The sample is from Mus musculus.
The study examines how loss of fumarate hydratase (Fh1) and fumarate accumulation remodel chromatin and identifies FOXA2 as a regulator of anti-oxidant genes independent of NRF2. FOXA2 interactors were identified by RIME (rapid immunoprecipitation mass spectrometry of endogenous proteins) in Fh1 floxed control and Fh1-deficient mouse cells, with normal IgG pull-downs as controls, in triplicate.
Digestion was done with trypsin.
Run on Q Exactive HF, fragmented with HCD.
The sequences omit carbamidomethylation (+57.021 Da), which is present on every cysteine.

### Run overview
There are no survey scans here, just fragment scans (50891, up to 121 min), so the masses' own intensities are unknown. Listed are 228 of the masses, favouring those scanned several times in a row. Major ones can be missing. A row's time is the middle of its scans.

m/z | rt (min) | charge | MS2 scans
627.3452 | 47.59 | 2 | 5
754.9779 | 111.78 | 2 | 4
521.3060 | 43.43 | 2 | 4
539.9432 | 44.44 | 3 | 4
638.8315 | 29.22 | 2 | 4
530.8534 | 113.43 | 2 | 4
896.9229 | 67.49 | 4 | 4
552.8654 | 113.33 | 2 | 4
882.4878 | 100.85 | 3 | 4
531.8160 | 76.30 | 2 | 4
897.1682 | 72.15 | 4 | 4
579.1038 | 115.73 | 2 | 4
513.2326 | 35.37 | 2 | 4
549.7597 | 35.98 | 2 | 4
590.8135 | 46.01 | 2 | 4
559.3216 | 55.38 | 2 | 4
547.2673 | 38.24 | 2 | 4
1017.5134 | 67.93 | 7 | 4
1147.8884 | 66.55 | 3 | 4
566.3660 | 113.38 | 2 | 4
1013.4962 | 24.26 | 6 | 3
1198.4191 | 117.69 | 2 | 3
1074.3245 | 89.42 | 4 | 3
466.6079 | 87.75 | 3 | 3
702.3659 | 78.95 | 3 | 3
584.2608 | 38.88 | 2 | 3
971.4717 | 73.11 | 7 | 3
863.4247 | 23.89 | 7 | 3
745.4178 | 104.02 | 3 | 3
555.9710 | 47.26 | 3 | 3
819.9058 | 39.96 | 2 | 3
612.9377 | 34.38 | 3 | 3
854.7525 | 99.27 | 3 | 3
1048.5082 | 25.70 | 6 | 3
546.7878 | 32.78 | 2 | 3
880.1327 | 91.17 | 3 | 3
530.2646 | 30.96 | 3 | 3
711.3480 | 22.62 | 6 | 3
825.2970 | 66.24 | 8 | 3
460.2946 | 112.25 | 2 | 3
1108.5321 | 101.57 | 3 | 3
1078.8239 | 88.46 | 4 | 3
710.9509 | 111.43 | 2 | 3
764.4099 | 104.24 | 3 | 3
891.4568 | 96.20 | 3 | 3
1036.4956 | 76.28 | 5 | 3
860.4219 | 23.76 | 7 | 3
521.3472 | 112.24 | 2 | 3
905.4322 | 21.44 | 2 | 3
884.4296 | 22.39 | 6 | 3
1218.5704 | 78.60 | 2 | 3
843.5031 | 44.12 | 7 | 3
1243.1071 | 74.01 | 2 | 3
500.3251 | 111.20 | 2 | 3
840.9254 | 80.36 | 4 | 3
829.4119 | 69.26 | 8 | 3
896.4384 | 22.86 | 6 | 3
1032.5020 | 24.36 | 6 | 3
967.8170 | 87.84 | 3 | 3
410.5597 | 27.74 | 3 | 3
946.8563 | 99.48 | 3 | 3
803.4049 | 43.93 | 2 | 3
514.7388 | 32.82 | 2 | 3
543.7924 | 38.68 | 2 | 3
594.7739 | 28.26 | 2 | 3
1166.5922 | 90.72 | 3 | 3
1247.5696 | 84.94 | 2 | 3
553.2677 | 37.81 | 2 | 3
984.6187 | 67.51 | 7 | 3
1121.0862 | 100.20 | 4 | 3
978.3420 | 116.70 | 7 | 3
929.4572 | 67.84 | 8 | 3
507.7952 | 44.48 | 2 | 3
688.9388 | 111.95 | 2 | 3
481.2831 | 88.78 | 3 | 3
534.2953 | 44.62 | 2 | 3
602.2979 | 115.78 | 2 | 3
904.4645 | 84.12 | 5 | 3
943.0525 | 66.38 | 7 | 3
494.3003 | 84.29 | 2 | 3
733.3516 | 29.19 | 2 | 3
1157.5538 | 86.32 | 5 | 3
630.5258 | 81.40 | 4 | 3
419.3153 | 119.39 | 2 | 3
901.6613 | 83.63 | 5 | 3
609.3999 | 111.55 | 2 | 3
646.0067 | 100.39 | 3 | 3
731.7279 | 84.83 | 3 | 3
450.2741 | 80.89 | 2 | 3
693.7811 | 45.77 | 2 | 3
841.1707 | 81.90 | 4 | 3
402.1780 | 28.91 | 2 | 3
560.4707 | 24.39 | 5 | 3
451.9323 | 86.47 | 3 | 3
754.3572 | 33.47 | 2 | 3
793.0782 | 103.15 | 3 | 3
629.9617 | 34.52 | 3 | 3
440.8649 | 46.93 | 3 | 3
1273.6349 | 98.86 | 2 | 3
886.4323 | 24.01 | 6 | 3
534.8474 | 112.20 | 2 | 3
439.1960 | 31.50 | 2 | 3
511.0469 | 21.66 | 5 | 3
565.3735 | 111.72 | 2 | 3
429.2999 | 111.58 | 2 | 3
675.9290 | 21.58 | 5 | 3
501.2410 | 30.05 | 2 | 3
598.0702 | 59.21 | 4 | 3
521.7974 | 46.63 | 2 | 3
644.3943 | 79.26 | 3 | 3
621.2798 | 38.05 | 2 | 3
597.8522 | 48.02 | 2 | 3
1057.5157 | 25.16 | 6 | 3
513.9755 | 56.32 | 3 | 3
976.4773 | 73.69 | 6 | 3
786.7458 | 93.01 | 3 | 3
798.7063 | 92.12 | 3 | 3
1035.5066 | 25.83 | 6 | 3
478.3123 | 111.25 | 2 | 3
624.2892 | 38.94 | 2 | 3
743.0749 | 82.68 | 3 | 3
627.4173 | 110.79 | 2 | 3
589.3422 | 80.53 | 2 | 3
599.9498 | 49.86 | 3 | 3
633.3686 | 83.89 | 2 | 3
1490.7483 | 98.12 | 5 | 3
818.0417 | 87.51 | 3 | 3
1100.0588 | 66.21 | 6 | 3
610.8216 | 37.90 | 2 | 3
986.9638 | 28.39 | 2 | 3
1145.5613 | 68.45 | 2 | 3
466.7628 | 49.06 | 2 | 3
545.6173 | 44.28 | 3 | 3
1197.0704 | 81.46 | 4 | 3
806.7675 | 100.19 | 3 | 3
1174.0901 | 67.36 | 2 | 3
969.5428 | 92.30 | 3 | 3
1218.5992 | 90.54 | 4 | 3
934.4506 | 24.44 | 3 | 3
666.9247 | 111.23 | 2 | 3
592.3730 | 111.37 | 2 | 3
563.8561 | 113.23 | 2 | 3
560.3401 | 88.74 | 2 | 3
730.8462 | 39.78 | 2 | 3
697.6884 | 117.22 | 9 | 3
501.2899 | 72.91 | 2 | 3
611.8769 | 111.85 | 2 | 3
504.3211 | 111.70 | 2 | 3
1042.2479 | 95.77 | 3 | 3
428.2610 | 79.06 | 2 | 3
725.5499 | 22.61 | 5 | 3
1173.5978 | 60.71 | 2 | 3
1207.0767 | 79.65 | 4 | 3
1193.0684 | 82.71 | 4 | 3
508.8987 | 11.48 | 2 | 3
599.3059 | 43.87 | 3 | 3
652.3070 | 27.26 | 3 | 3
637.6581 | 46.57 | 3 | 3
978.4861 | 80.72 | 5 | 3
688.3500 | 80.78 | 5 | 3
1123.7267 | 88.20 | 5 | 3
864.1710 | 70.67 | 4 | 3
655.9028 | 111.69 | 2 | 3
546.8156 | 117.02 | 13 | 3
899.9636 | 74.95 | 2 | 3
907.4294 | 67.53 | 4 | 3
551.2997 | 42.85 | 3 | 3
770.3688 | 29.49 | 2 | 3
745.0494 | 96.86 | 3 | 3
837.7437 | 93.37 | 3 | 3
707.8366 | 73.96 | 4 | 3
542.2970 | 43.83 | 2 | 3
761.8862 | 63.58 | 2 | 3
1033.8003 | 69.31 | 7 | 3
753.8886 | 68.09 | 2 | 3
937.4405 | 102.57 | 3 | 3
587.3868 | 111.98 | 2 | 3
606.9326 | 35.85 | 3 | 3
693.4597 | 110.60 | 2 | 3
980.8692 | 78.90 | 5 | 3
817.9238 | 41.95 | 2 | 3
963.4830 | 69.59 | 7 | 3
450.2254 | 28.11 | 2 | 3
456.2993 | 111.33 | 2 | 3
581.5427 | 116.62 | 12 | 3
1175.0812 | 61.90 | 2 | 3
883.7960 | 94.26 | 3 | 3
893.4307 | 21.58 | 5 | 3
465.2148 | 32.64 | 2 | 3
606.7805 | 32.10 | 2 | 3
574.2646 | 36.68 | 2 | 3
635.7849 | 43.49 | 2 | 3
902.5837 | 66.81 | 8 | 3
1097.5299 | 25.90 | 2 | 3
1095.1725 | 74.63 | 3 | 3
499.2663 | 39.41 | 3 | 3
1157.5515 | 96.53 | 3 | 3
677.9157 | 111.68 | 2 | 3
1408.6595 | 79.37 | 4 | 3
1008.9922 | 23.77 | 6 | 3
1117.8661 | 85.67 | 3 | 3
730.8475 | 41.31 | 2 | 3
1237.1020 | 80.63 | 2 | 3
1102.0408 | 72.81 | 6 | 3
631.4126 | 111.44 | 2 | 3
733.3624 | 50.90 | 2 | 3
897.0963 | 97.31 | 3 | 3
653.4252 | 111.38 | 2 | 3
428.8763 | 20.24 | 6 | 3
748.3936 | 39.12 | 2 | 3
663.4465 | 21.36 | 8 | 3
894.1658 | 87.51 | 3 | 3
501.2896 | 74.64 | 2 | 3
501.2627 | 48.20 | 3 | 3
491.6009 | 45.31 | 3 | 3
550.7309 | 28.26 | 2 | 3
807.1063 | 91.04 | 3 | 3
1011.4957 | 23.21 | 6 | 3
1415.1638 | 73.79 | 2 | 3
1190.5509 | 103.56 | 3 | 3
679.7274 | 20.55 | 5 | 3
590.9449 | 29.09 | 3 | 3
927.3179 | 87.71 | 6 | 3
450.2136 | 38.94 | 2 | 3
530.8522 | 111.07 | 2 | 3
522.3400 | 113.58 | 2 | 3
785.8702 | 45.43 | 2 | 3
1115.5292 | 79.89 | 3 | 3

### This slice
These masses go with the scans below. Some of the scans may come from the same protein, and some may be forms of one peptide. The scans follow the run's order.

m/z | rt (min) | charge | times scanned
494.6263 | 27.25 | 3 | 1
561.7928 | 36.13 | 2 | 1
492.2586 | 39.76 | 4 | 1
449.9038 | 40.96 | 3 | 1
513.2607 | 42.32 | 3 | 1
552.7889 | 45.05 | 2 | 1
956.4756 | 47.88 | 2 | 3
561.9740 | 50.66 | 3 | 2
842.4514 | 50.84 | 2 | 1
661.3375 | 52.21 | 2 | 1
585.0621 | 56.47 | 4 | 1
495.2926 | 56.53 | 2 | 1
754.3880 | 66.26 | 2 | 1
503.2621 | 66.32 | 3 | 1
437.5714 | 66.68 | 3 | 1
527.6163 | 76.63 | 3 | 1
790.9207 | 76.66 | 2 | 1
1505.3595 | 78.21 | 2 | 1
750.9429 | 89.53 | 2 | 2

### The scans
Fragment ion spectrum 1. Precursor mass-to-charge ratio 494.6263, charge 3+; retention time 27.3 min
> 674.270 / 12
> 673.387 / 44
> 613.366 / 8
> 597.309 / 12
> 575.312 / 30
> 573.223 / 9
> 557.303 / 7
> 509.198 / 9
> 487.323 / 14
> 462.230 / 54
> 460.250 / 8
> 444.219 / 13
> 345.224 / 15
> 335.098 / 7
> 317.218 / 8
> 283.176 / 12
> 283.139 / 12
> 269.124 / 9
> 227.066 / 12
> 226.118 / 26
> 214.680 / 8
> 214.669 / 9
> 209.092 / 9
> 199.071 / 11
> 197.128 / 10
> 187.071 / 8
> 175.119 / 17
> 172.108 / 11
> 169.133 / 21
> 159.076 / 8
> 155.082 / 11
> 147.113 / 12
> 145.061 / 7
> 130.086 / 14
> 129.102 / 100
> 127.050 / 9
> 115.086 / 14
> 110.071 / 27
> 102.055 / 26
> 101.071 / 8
Peptide: KKVEQPVGEGLAVK
Chance of being right: 90%
Interpreted peaks: imm Q 101.071; imm E 102.055; b2^2 129.102; y1-17 130.086; y1 147.113; y3 317.218; y5 487.323; b5 613.366; y7 673.387

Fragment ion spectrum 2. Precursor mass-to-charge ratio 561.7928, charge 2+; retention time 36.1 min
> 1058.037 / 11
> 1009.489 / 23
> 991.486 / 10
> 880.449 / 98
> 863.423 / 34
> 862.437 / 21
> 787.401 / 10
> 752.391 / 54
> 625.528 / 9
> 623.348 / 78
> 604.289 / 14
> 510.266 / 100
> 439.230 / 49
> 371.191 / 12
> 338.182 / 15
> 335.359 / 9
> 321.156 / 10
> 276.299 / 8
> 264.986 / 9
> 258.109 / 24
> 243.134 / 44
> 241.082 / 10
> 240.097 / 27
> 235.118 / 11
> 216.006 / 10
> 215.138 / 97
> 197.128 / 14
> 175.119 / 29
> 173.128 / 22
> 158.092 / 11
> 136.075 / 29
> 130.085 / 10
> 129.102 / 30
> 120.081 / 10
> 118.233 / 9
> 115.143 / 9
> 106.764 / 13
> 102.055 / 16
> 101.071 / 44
Peptide: LEQEIATYR
Chance of being right: 99%
Interpreted peaks: imm Q 101.071; imm E 102.055; imm Y 136.075; y1-17 158.092; y1 175.119; a2 215.138; int. EQ-18 240.097; b2 243.134; int. EQ 258.109; y2-17 321.156; y2 338.182; b3 371.191; y3 439.230; y4 510.266; y5 623.348; y6 752.391; y7-18 862.437; y7-17 863.423; y7 880.449; y8-18 991.486; y8 1009.489

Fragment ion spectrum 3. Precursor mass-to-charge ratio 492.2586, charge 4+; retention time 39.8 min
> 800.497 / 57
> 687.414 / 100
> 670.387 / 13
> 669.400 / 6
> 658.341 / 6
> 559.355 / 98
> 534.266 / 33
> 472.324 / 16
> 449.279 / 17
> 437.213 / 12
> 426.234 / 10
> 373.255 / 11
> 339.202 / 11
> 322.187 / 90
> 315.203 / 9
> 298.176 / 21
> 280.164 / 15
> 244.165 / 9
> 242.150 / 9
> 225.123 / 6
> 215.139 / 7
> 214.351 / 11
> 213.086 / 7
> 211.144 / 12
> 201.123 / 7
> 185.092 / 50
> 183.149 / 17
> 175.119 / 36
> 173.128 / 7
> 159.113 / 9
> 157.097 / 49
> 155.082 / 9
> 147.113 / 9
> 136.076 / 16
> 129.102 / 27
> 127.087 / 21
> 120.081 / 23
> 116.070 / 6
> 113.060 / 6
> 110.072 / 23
Peptide: GPSLHHGRPHLGSVPDFR
Chance of being right: 90%
Interpreted peaks: imm H 110.072; imm F 120.081; a2 127.087; b2 155.082; y1 175.119; y2 322.187; y3 437.213; y4 534.266; b13-18^2 658.341
Probably mixed in: SPLQSVVVR/2 at m/z 492.79, with b2 185.092; b3 298.176; y3 373.255; b4 426.234; y4 472.324; y5 559.355; y6 687.414; y7 800.497

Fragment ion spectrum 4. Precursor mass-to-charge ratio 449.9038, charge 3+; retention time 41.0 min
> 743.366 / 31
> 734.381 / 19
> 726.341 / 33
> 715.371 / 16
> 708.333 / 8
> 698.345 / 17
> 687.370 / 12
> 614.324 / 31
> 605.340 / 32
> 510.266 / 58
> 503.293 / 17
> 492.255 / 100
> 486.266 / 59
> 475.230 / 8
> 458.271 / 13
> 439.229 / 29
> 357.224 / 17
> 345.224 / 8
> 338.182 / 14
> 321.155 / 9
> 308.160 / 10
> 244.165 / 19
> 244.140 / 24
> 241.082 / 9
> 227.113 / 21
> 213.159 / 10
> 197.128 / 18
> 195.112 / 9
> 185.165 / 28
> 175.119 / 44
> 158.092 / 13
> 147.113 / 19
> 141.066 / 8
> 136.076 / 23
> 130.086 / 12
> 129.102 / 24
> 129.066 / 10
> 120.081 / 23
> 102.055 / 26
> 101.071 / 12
Peptide: unidentified

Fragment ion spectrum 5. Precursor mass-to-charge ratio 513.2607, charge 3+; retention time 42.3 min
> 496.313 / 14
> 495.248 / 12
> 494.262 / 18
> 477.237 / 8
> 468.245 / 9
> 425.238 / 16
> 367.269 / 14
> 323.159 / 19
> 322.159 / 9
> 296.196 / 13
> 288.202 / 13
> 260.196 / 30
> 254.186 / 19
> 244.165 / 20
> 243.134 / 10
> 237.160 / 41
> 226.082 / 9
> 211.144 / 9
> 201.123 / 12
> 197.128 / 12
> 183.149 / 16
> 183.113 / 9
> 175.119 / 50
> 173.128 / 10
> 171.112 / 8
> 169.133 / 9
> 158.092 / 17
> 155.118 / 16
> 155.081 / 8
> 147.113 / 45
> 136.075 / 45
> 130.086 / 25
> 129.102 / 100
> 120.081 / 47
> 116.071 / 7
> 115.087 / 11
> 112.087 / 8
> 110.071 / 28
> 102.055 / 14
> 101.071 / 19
Peptide: QNQEYKQLMDIK
Chance of being right: 60%
Alternatives: none of these (40%)
Interpreted peaks: a1 101.071; imm E 102.055; y1-18 129.102; y1-17 130.086; imm Y 136.075; y1 147.113; b2-17 226.082; y2 260.196

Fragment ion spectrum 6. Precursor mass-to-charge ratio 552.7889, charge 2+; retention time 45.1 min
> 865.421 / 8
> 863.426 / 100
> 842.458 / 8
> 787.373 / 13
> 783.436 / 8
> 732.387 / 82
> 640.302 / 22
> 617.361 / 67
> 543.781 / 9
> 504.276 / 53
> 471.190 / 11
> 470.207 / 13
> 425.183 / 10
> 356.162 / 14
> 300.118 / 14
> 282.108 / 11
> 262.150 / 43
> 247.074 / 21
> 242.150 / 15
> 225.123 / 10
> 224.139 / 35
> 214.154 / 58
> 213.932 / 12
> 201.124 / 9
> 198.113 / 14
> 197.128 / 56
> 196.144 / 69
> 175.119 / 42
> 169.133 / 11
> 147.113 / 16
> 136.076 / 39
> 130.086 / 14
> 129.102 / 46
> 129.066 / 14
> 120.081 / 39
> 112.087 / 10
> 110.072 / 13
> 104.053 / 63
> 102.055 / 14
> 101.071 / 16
Peptide: QLMDIK[Glutaryl]SR
Chance of being right: 90%
Interpreted peaks: a1 101.071; imm M 104.053; imm R-17 112.087; y1 175.119; a2 214.154; b2-18 224.139; b2-17 225.123; b2 242.150; int. MD 247.074; y2 262.150; b3-17 356.162; b4-18 470.207; b4-17 471.190; y3 504.276; precursor-18^2 543.781; y4 617.361; y5 732.387; y6 863.426

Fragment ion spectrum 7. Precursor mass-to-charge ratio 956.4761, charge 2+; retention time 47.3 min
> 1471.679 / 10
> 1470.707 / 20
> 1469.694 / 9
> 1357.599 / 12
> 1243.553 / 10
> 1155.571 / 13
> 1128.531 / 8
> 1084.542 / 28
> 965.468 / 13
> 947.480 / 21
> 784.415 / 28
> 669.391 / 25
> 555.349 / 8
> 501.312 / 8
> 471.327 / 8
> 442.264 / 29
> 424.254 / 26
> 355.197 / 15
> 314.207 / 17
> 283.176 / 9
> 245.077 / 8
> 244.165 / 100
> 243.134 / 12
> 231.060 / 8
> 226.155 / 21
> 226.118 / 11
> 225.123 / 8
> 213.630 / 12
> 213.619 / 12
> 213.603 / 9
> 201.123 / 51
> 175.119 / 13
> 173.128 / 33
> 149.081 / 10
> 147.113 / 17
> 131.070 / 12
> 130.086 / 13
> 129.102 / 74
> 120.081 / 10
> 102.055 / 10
Peptide: SLLEGQEAHYN[Deamidated]NLPTPK
Chance of being right: 99%
Interpreted peaks: imm E 102.055; y1-18 129.102; y1-17 130.086; y1 147.113; a2 173.128; b2 201.123; int. LE-18 225.123; y2-18 226.155; int. LE 243.134; y2 244.165; b3 314.207; y4-18 424.254; y4 442.264; y5 555.349; y6 669.391; y7 784.415; y8 947.480; b9 965.468; y9 1084.542; b10 1128.531; y10 1155.571; b11 1243.553; b12 1357.599; y13 1469.694

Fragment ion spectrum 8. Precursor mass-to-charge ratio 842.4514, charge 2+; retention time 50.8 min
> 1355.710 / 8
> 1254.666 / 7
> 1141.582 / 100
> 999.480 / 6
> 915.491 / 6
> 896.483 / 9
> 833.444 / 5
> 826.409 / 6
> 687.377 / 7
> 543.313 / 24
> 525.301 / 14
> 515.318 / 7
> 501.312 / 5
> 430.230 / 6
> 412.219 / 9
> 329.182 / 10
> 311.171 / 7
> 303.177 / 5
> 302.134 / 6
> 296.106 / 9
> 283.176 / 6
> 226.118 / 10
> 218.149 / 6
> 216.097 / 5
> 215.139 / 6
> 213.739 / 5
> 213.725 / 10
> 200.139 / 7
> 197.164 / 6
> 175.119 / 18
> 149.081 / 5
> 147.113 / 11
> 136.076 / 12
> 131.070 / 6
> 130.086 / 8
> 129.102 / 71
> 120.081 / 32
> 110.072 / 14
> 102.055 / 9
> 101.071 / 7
Peptide: KAETLPEVEAELAQR
Chance of being right: 99%
Interpreted peaks: imm Q 101.071; imm E 102.055; y1 175.119; b2 200.139; int. TL 215.139; int. AET 302.134; y2 303.177; b3-18 311.171; b3 329.182; b4-18 412.219; b4 430.230; a5 515.318; b5-18 525.301; b5 543.313; y6 687.377; precursor-18^2 833.444; y8 915.491; y10 1141.582; y11 1254.666; y12 1355.710

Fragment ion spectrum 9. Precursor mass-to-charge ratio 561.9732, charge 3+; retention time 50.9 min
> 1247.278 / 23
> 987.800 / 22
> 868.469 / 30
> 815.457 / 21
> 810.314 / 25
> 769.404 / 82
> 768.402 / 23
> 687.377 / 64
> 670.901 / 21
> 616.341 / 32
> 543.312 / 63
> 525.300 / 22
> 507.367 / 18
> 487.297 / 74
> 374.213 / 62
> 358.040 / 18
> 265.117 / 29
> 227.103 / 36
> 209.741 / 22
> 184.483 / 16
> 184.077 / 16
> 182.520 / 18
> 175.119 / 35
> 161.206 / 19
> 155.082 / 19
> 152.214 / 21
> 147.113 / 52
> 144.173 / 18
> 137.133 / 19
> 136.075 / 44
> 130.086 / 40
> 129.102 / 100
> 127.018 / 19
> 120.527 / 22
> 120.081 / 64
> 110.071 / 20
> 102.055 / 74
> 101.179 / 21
The same neutral mass as scan 8, in a different charge state and at about the same time. Shared peaks include that scan's b5, y1 and y6.
Peptide: KAETLPEVEAELAQR
Chance of being right: 90%
Interpreted peaks: imm E 102.055; y1 175.119; y3 374.213; y4 487.297; b5-18 525.300; b5 543.312; y5 616.341; y6 687.377; b7 769.404; b8 868.469

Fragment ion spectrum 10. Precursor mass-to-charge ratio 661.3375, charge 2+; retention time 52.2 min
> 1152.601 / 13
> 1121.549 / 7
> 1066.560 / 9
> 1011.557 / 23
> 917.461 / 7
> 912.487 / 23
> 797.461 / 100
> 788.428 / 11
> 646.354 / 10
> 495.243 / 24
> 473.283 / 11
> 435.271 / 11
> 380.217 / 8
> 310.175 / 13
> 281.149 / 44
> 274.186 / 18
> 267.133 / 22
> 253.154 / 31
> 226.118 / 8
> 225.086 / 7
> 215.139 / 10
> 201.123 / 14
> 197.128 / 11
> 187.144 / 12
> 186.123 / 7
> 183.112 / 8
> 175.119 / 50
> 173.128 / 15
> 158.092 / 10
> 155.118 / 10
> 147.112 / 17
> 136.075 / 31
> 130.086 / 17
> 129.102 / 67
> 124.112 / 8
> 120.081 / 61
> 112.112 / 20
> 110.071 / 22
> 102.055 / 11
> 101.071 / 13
Peptide: ISGFEAQLSDVR
Chance of being right: 80%
Alternatives: none of these (20%)
Interpreted peaks: imm Q 101.071; imm E 102.055; imm F 120.081; y1-17 158.092; a2 173.128; y1 175.119; b2-18 183.112; b2 201.123; y2 274.186; y7 788.428; y8 917.461; y10 1121.549

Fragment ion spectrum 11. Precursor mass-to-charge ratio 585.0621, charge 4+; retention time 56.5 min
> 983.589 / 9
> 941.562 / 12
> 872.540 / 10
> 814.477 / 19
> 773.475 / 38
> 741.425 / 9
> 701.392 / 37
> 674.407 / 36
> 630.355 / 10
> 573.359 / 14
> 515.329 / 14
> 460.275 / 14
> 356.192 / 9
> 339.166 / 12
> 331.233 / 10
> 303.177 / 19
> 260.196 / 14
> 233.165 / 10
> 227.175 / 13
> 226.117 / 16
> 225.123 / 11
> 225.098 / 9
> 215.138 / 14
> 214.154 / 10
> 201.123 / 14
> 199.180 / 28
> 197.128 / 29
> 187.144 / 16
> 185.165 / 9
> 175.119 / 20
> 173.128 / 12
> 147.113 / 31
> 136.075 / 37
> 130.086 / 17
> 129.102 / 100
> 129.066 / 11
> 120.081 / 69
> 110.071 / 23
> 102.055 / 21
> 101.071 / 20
Peptide: QLEETQHDKDQLVVTIEALK
Chance of being right: 90%
Interpreted peaks: a1 101.071; imm E 102.055; imm H 110.071; y1-18 129.102; y1-17 130.086; y1 147.113; a2 214.154; b2-17 225.123; y2 260.196; y3 331.233; y4 460.275; y5 573.359; y6 674.407; y7 773.475; y8 872.540

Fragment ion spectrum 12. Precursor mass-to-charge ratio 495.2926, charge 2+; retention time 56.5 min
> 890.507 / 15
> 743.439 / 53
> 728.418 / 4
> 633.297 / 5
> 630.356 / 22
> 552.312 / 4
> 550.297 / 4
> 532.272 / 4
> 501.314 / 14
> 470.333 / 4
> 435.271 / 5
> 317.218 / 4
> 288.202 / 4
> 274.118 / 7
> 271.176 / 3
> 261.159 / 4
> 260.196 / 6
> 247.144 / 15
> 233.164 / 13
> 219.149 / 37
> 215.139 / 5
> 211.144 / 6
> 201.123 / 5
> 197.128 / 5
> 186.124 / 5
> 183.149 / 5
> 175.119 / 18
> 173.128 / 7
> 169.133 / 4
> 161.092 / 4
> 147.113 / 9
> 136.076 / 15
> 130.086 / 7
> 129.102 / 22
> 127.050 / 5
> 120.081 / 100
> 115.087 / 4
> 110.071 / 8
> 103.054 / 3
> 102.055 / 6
Peptide: VFLENVIR
Chance of being right: 99%
Interpreted peaks: imm E 102.055; imm F 120.081; y1 175.119; a2 219.149; int. FL-28 233.164; b2 247.144; int. FL 261.159; y2-17 271.176; y2 288.202; y4 501.314; y5 630.356; y6 743.439; y7 890.507

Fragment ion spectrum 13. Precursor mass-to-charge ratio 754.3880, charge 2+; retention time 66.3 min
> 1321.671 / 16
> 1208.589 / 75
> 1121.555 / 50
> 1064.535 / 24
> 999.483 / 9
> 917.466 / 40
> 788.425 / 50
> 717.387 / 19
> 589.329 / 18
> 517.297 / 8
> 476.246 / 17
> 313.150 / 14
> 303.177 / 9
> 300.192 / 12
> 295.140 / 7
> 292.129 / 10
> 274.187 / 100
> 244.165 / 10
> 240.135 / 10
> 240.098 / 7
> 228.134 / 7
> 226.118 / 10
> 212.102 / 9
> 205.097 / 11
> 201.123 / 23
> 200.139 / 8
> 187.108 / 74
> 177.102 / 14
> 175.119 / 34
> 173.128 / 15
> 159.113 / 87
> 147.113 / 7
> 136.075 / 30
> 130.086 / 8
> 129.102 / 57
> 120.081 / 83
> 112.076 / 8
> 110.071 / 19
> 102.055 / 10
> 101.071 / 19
Peptide: SVISGFEAQLSDVR
Chance of being right: 99%
Interpreted peaks: imm Q 101.071; imm E 102.055; imm F 120.081; a2 159.113; int. IS-28 173.128; y1 175.119; int. GF-28 177.102; b2 187.108; int. IS 201.123; int. GF 205.097; y2 274.187; int. SGF 292.129; b3 300.192; y4 476.246; y5 589.329; y6 717.387; y7 788.425; y8 917.466; y9 1064.535; y10 1121.555; y11 1208.589; y12 1321.671

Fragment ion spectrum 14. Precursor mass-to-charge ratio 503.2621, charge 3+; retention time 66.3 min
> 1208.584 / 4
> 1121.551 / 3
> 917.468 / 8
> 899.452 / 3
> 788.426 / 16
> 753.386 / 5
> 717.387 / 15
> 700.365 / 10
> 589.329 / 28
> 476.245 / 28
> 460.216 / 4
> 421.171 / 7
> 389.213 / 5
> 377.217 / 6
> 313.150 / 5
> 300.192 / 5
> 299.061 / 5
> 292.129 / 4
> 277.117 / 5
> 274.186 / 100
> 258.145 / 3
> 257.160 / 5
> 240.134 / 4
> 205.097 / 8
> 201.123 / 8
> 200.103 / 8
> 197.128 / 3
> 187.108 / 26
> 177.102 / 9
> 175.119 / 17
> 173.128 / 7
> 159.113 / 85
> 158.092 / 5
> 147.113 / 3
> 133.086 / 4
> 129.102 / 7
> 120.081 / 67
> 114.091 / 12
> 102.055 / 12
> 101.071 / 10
Same neutral mass as scan 13, in a different charge state and at about the same time. Shared peaks include scan 13's y2, y4, y5, y6, y7, y8, y10 and y11.
Peptide: SVISGFEAQLSDVR
Chance of being right: 99%
Interpreted peaks: imm Q 101.071; imm E 102.055; imm F 120.081; y1-17 158.092; a2 159.113; int. IS-28 173.128; y1 175.119; int. GF-28 177.102; b2 187.108; int. AQ 200.103; int. IS 201.123; int. GF 205.097; int. ISG-18 240.134; y2-17 257.160; int. ISG 258.145; y2 274.186; int. FE 277.117; int. SGF 292.129; b3 300.192; y3 389.213; int. SGFE 421.171; y4 476.245; y5 589.329; y6-17 700.365; y6 717.387; y7 788.426; y8-18 899.452; y8 917.468; y10 1121.551; y11 1208.584

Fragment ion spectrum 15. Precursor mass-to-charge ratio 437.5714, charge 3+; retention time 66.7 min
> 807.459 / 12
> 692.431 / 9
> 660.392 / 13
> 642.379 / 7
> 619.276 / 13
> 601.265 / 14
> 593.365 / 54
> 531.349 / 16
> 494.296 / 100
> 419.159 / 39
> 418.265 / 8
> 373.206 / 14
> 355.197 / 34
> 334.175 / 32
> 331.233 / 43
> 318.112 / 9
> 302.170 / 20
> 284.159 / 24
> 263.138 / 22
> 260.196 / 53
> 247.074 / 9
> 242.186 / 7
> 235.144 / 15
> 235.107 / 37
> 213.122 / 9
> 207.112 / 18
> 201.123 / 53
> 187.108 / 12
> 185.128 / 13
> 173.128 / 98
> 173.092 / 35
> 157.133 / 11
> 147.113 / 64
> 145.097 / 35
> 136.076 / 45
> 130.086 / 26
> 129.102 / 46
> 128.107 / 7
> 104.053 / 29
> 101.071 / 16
Peptide: TVTAMDVVYALK
Chance of being right: 99%
Interpreted peaks: imm M 104.053; y1-18 129.102; y1-17 130.086; imm Y 136.076; int. TA-28 145.097; y1 147.113; int. AL-28 157.133; int. TA 173.092; a2 173.128; int. AL 185.128; b2 201.123; int. YA-28 207.112; int. YA 235.107; int. VY-28 235.144; y2-18 242.186; int. MD 247.074; y2 260.196; int. VY 263.138; b3-18 284.159; b3 302.170; int. AMD 318.112; y3 331.233; int. VYA 334.175; b4-18 355.197; b4 373.206; int. TAMD 419.159; y4 494.296; y5 593.365; b6-18 601.265; b6 619.276; y6 692.431; y7 807.459

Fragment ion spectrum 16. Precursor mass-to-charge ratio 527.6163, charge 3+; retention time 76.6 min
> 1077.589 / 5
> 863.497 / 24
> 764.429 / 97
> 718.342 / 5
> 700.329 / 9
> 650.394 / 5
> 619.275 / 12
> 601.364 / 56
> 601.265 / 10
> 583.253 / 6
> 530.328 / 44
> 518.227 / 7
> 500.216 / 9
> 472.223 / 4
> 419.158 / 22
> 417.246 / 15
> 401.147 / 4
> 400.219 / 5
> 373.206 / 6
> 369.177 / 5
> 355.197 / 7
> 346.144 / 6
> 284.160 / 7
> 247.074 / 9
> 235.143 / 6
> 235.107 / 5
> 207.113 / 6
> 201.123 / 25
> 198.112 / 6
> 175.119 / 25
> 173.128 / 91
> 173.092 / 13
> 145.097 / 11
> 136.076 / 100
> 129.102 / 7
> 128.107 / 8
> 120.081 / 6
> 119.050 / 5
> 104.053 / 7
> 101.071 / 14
Compared with scan 15, this peptide measures about 270.13 Da heavier. The peaks in common include scan 15's b2, b4 and b6. Moved by the same mass: that scan's y1 to 417.246 (y2 here), y2 to 530.328 (y3 here), y3 to 601.364 (y4 here), y4 to 764.429 (y5 here), y5 to 863.497 (y6 here).
Peptide: TVTAMDVVYALK[Glutaryl]R
Chance of being right: 90%
Interpreted peaks: imm M 104.053; imm Y 136.076; int. TA-28 145.097; int. TA 173.092; a2 173.128; y1 175.119; b2 201.123; int. YA-28 207.113; int. YA 235.107; int. MD 247.074; b3-18 284.160; int. MDV 346.144; b4-18 355.197; b4 373.206; y2-17 400.219; y2 417.246; int. TAMD 419.158; y3 530.328; b6-18 601.265; y4 601.364; b6 619.275; b7-18 700.329; b7 718.342; y5 764.429; y6 863.497; y8 1077.589

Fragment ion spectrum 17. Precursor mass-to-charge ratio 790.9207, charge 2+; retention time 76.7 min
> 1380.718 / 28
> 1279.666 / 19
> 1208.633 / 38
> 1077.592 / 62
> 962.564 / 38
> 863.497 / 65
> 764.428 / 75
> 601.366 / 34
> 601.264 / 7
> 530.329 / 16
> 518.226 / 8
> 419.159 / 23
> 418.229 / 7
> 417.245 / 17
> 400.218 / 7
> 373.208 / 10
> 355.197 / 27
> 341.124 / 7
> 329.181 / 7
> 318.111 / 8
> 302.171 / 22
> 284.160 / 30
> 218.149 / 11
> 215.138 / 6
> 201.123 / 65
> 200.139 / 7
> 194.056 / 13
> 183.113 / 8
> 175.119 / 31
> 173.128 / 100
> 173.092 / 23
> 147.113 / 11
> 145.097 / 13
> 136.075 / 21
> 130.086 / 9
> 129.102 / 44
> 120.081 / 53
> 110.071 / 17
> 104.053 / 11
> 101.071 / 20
Same neutral mass as scan 16, in a different charge state and at about the same time. The peaks in common include that scan's b4, y1, y2, y3, y4, y5, y6 and y8.
Peptide: TVTAMDVVYALK[Glutaryl]R
Chance of being right: 90%
Interpreted peaks: imm M 104.053; imm Y 136.075; int. TA-28 145.097; int. TA 173.092; a2 173.128; y1 175.119; b2-18 183.113; b2 201.123; b3-18 284.160; b3 302.171; int. AMD 318.111; b4-18 355.197; b4 373.208; y2-17 400.218; y2 417.245; int. TAMD 419.159; y3 530.329; b6-18 601.264; y4 601.366; y5 764.428; y6 863.497; y7 962.564; y8 1077.592; y9 1208.633; y10 1279.666; y11 1380.718

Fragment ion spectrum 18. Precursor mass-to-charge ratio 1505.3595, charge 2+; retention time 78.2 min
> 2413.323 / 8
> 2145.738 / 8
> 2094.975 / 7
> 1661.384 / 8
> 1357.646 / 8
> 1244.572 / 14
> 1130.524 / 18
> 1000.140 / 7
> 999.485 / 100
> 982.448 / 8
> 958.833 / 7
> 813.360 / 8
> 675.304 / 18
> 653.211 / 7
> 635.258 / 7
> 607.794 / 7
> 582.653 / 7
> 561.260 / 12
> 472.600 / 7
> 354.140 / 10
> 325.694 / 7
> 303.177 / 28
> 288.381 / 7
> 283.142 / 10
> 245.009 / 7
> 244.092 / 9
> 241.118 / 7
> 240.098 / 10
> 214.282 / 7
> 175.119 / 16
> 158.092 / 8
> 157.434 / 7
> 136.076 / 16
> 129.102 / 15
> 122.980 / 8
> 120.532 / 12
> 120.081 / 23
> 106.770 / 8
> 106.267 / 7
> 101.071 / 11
Peptide: no confident match

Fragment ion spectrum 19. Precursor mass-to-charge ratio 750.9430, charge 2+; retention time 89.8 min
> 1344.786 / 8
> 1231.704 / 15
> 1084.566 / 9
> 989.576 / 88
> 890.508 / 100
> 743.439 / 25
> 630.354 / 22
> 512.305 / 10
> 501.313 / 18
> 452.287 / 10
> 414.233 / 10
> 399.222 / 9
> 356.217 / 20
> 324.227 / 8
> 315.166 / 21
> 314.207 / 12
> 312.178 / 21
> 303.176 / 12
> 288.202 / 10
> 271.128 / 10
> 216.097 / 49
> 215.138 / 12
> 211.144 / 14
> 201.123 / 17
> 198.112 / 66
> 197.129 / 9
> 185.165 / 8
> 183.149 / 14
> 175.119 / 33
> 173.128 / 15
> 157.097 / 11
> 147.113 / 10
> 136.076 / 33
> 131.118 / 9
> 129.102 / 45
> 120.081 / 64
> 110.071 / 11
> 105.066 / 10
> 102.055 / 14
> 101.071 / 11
Relative to scan 12, the neutral mass is about 511.30 Da heavier. The peaks in common include scan 12's y1, y2, y4, y5, y6 and y7.
Peptide: GVLK[Glutaryl]VFLENVIR
Chance of being right: 90%
Interpreted peaks: imm E 102.055; imm F 120.081; a2 129.102; b2 157.097; y1 175.119; y2 288.202; int. LK[Glutaryl] 356.217; y4 501.313; b4 512.305; y5 630.354; y6 743.439; y7 890.508; y8 989.576; y9 1231.704; y10 1344.786

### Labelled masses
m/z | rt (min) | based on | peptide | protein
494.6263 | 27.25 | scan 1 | KKVEQPVGEGLAVK | Knop1
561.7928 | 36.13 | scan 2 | LEQEIATYR | Krt19 (or a close relative)
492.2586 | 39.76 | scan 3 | GPSLHHGRPHLGSVPDFR | Ppfia1
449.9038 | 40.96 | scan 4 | unassigned | -
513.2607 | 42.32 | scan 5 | QNQEYKQLMDIK (uncertain) | Krt19 (or a close relative), if the peptide is right
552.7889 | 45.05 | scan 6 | QLMDIK[Glutaryl]SR | Krt19 (or a close relative)
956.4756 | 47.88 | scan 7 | SLLEGQEAHYN[Deamidated]NLPTPK | Krt19 (or a close relative)
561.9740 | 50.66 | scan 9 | KAETLPEVEAELAQR | Ppfia1
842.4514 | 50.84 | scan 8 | KAETLPEVEAELAQR | Ppfia1
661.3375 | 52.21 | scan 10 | ISGFEAQLSDVR (uncertain) | Krt19 (or a close relative), if the peptide is right
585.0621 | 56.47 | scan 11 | QLEETQHDKDQLVVTIEALK | Ppfia1
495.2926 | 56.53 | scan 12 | VFLENVIR | H4c1
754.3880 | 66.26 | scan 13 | SVISGFEAQLSDVR | Krt19 (or a close relative)
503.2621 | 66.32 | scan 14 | SVISGFEAQLSDVR | Krt19 (or a close relative)
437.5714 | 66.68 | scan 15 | TVTAMDVVYALK | H4c1
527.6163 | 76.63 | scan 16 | TVTAMDVVYALK[Glutaryl]R | H4c1
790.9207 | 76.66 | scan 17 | TVTAMDVVYALK[Glutaryl]R | H4c1
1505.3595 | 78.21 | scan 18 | unassigned | -
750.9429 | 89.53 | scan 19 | GVLK[Glutaryl]VFLENVIR | H4c1

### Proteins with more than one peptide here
- Scans 2, 6, 7, 13 and 14: 4 peptides of Keratin, type I cytoskeletal 19 (Krt19, P19001). These scans cover residues 343-356 and 368-401 of its 403 residues. 1 of the peptides could also come from a close relative. Scans 5 and 10 may belong here too.
- Scans 3, 8, 9 and 11: 3 peptides of Liprin-alpha 1 (Ppfia1, B8QI33). These scans cover residues 383-397, 513-532 and 542-559 of its 1267 residues.
- Scans 12, 15, 16, 17 and 19: 4 peptides of Histone H4 (H4c1, P62806). These scans cover residues 57-68 and 81-93 of its 103 residues.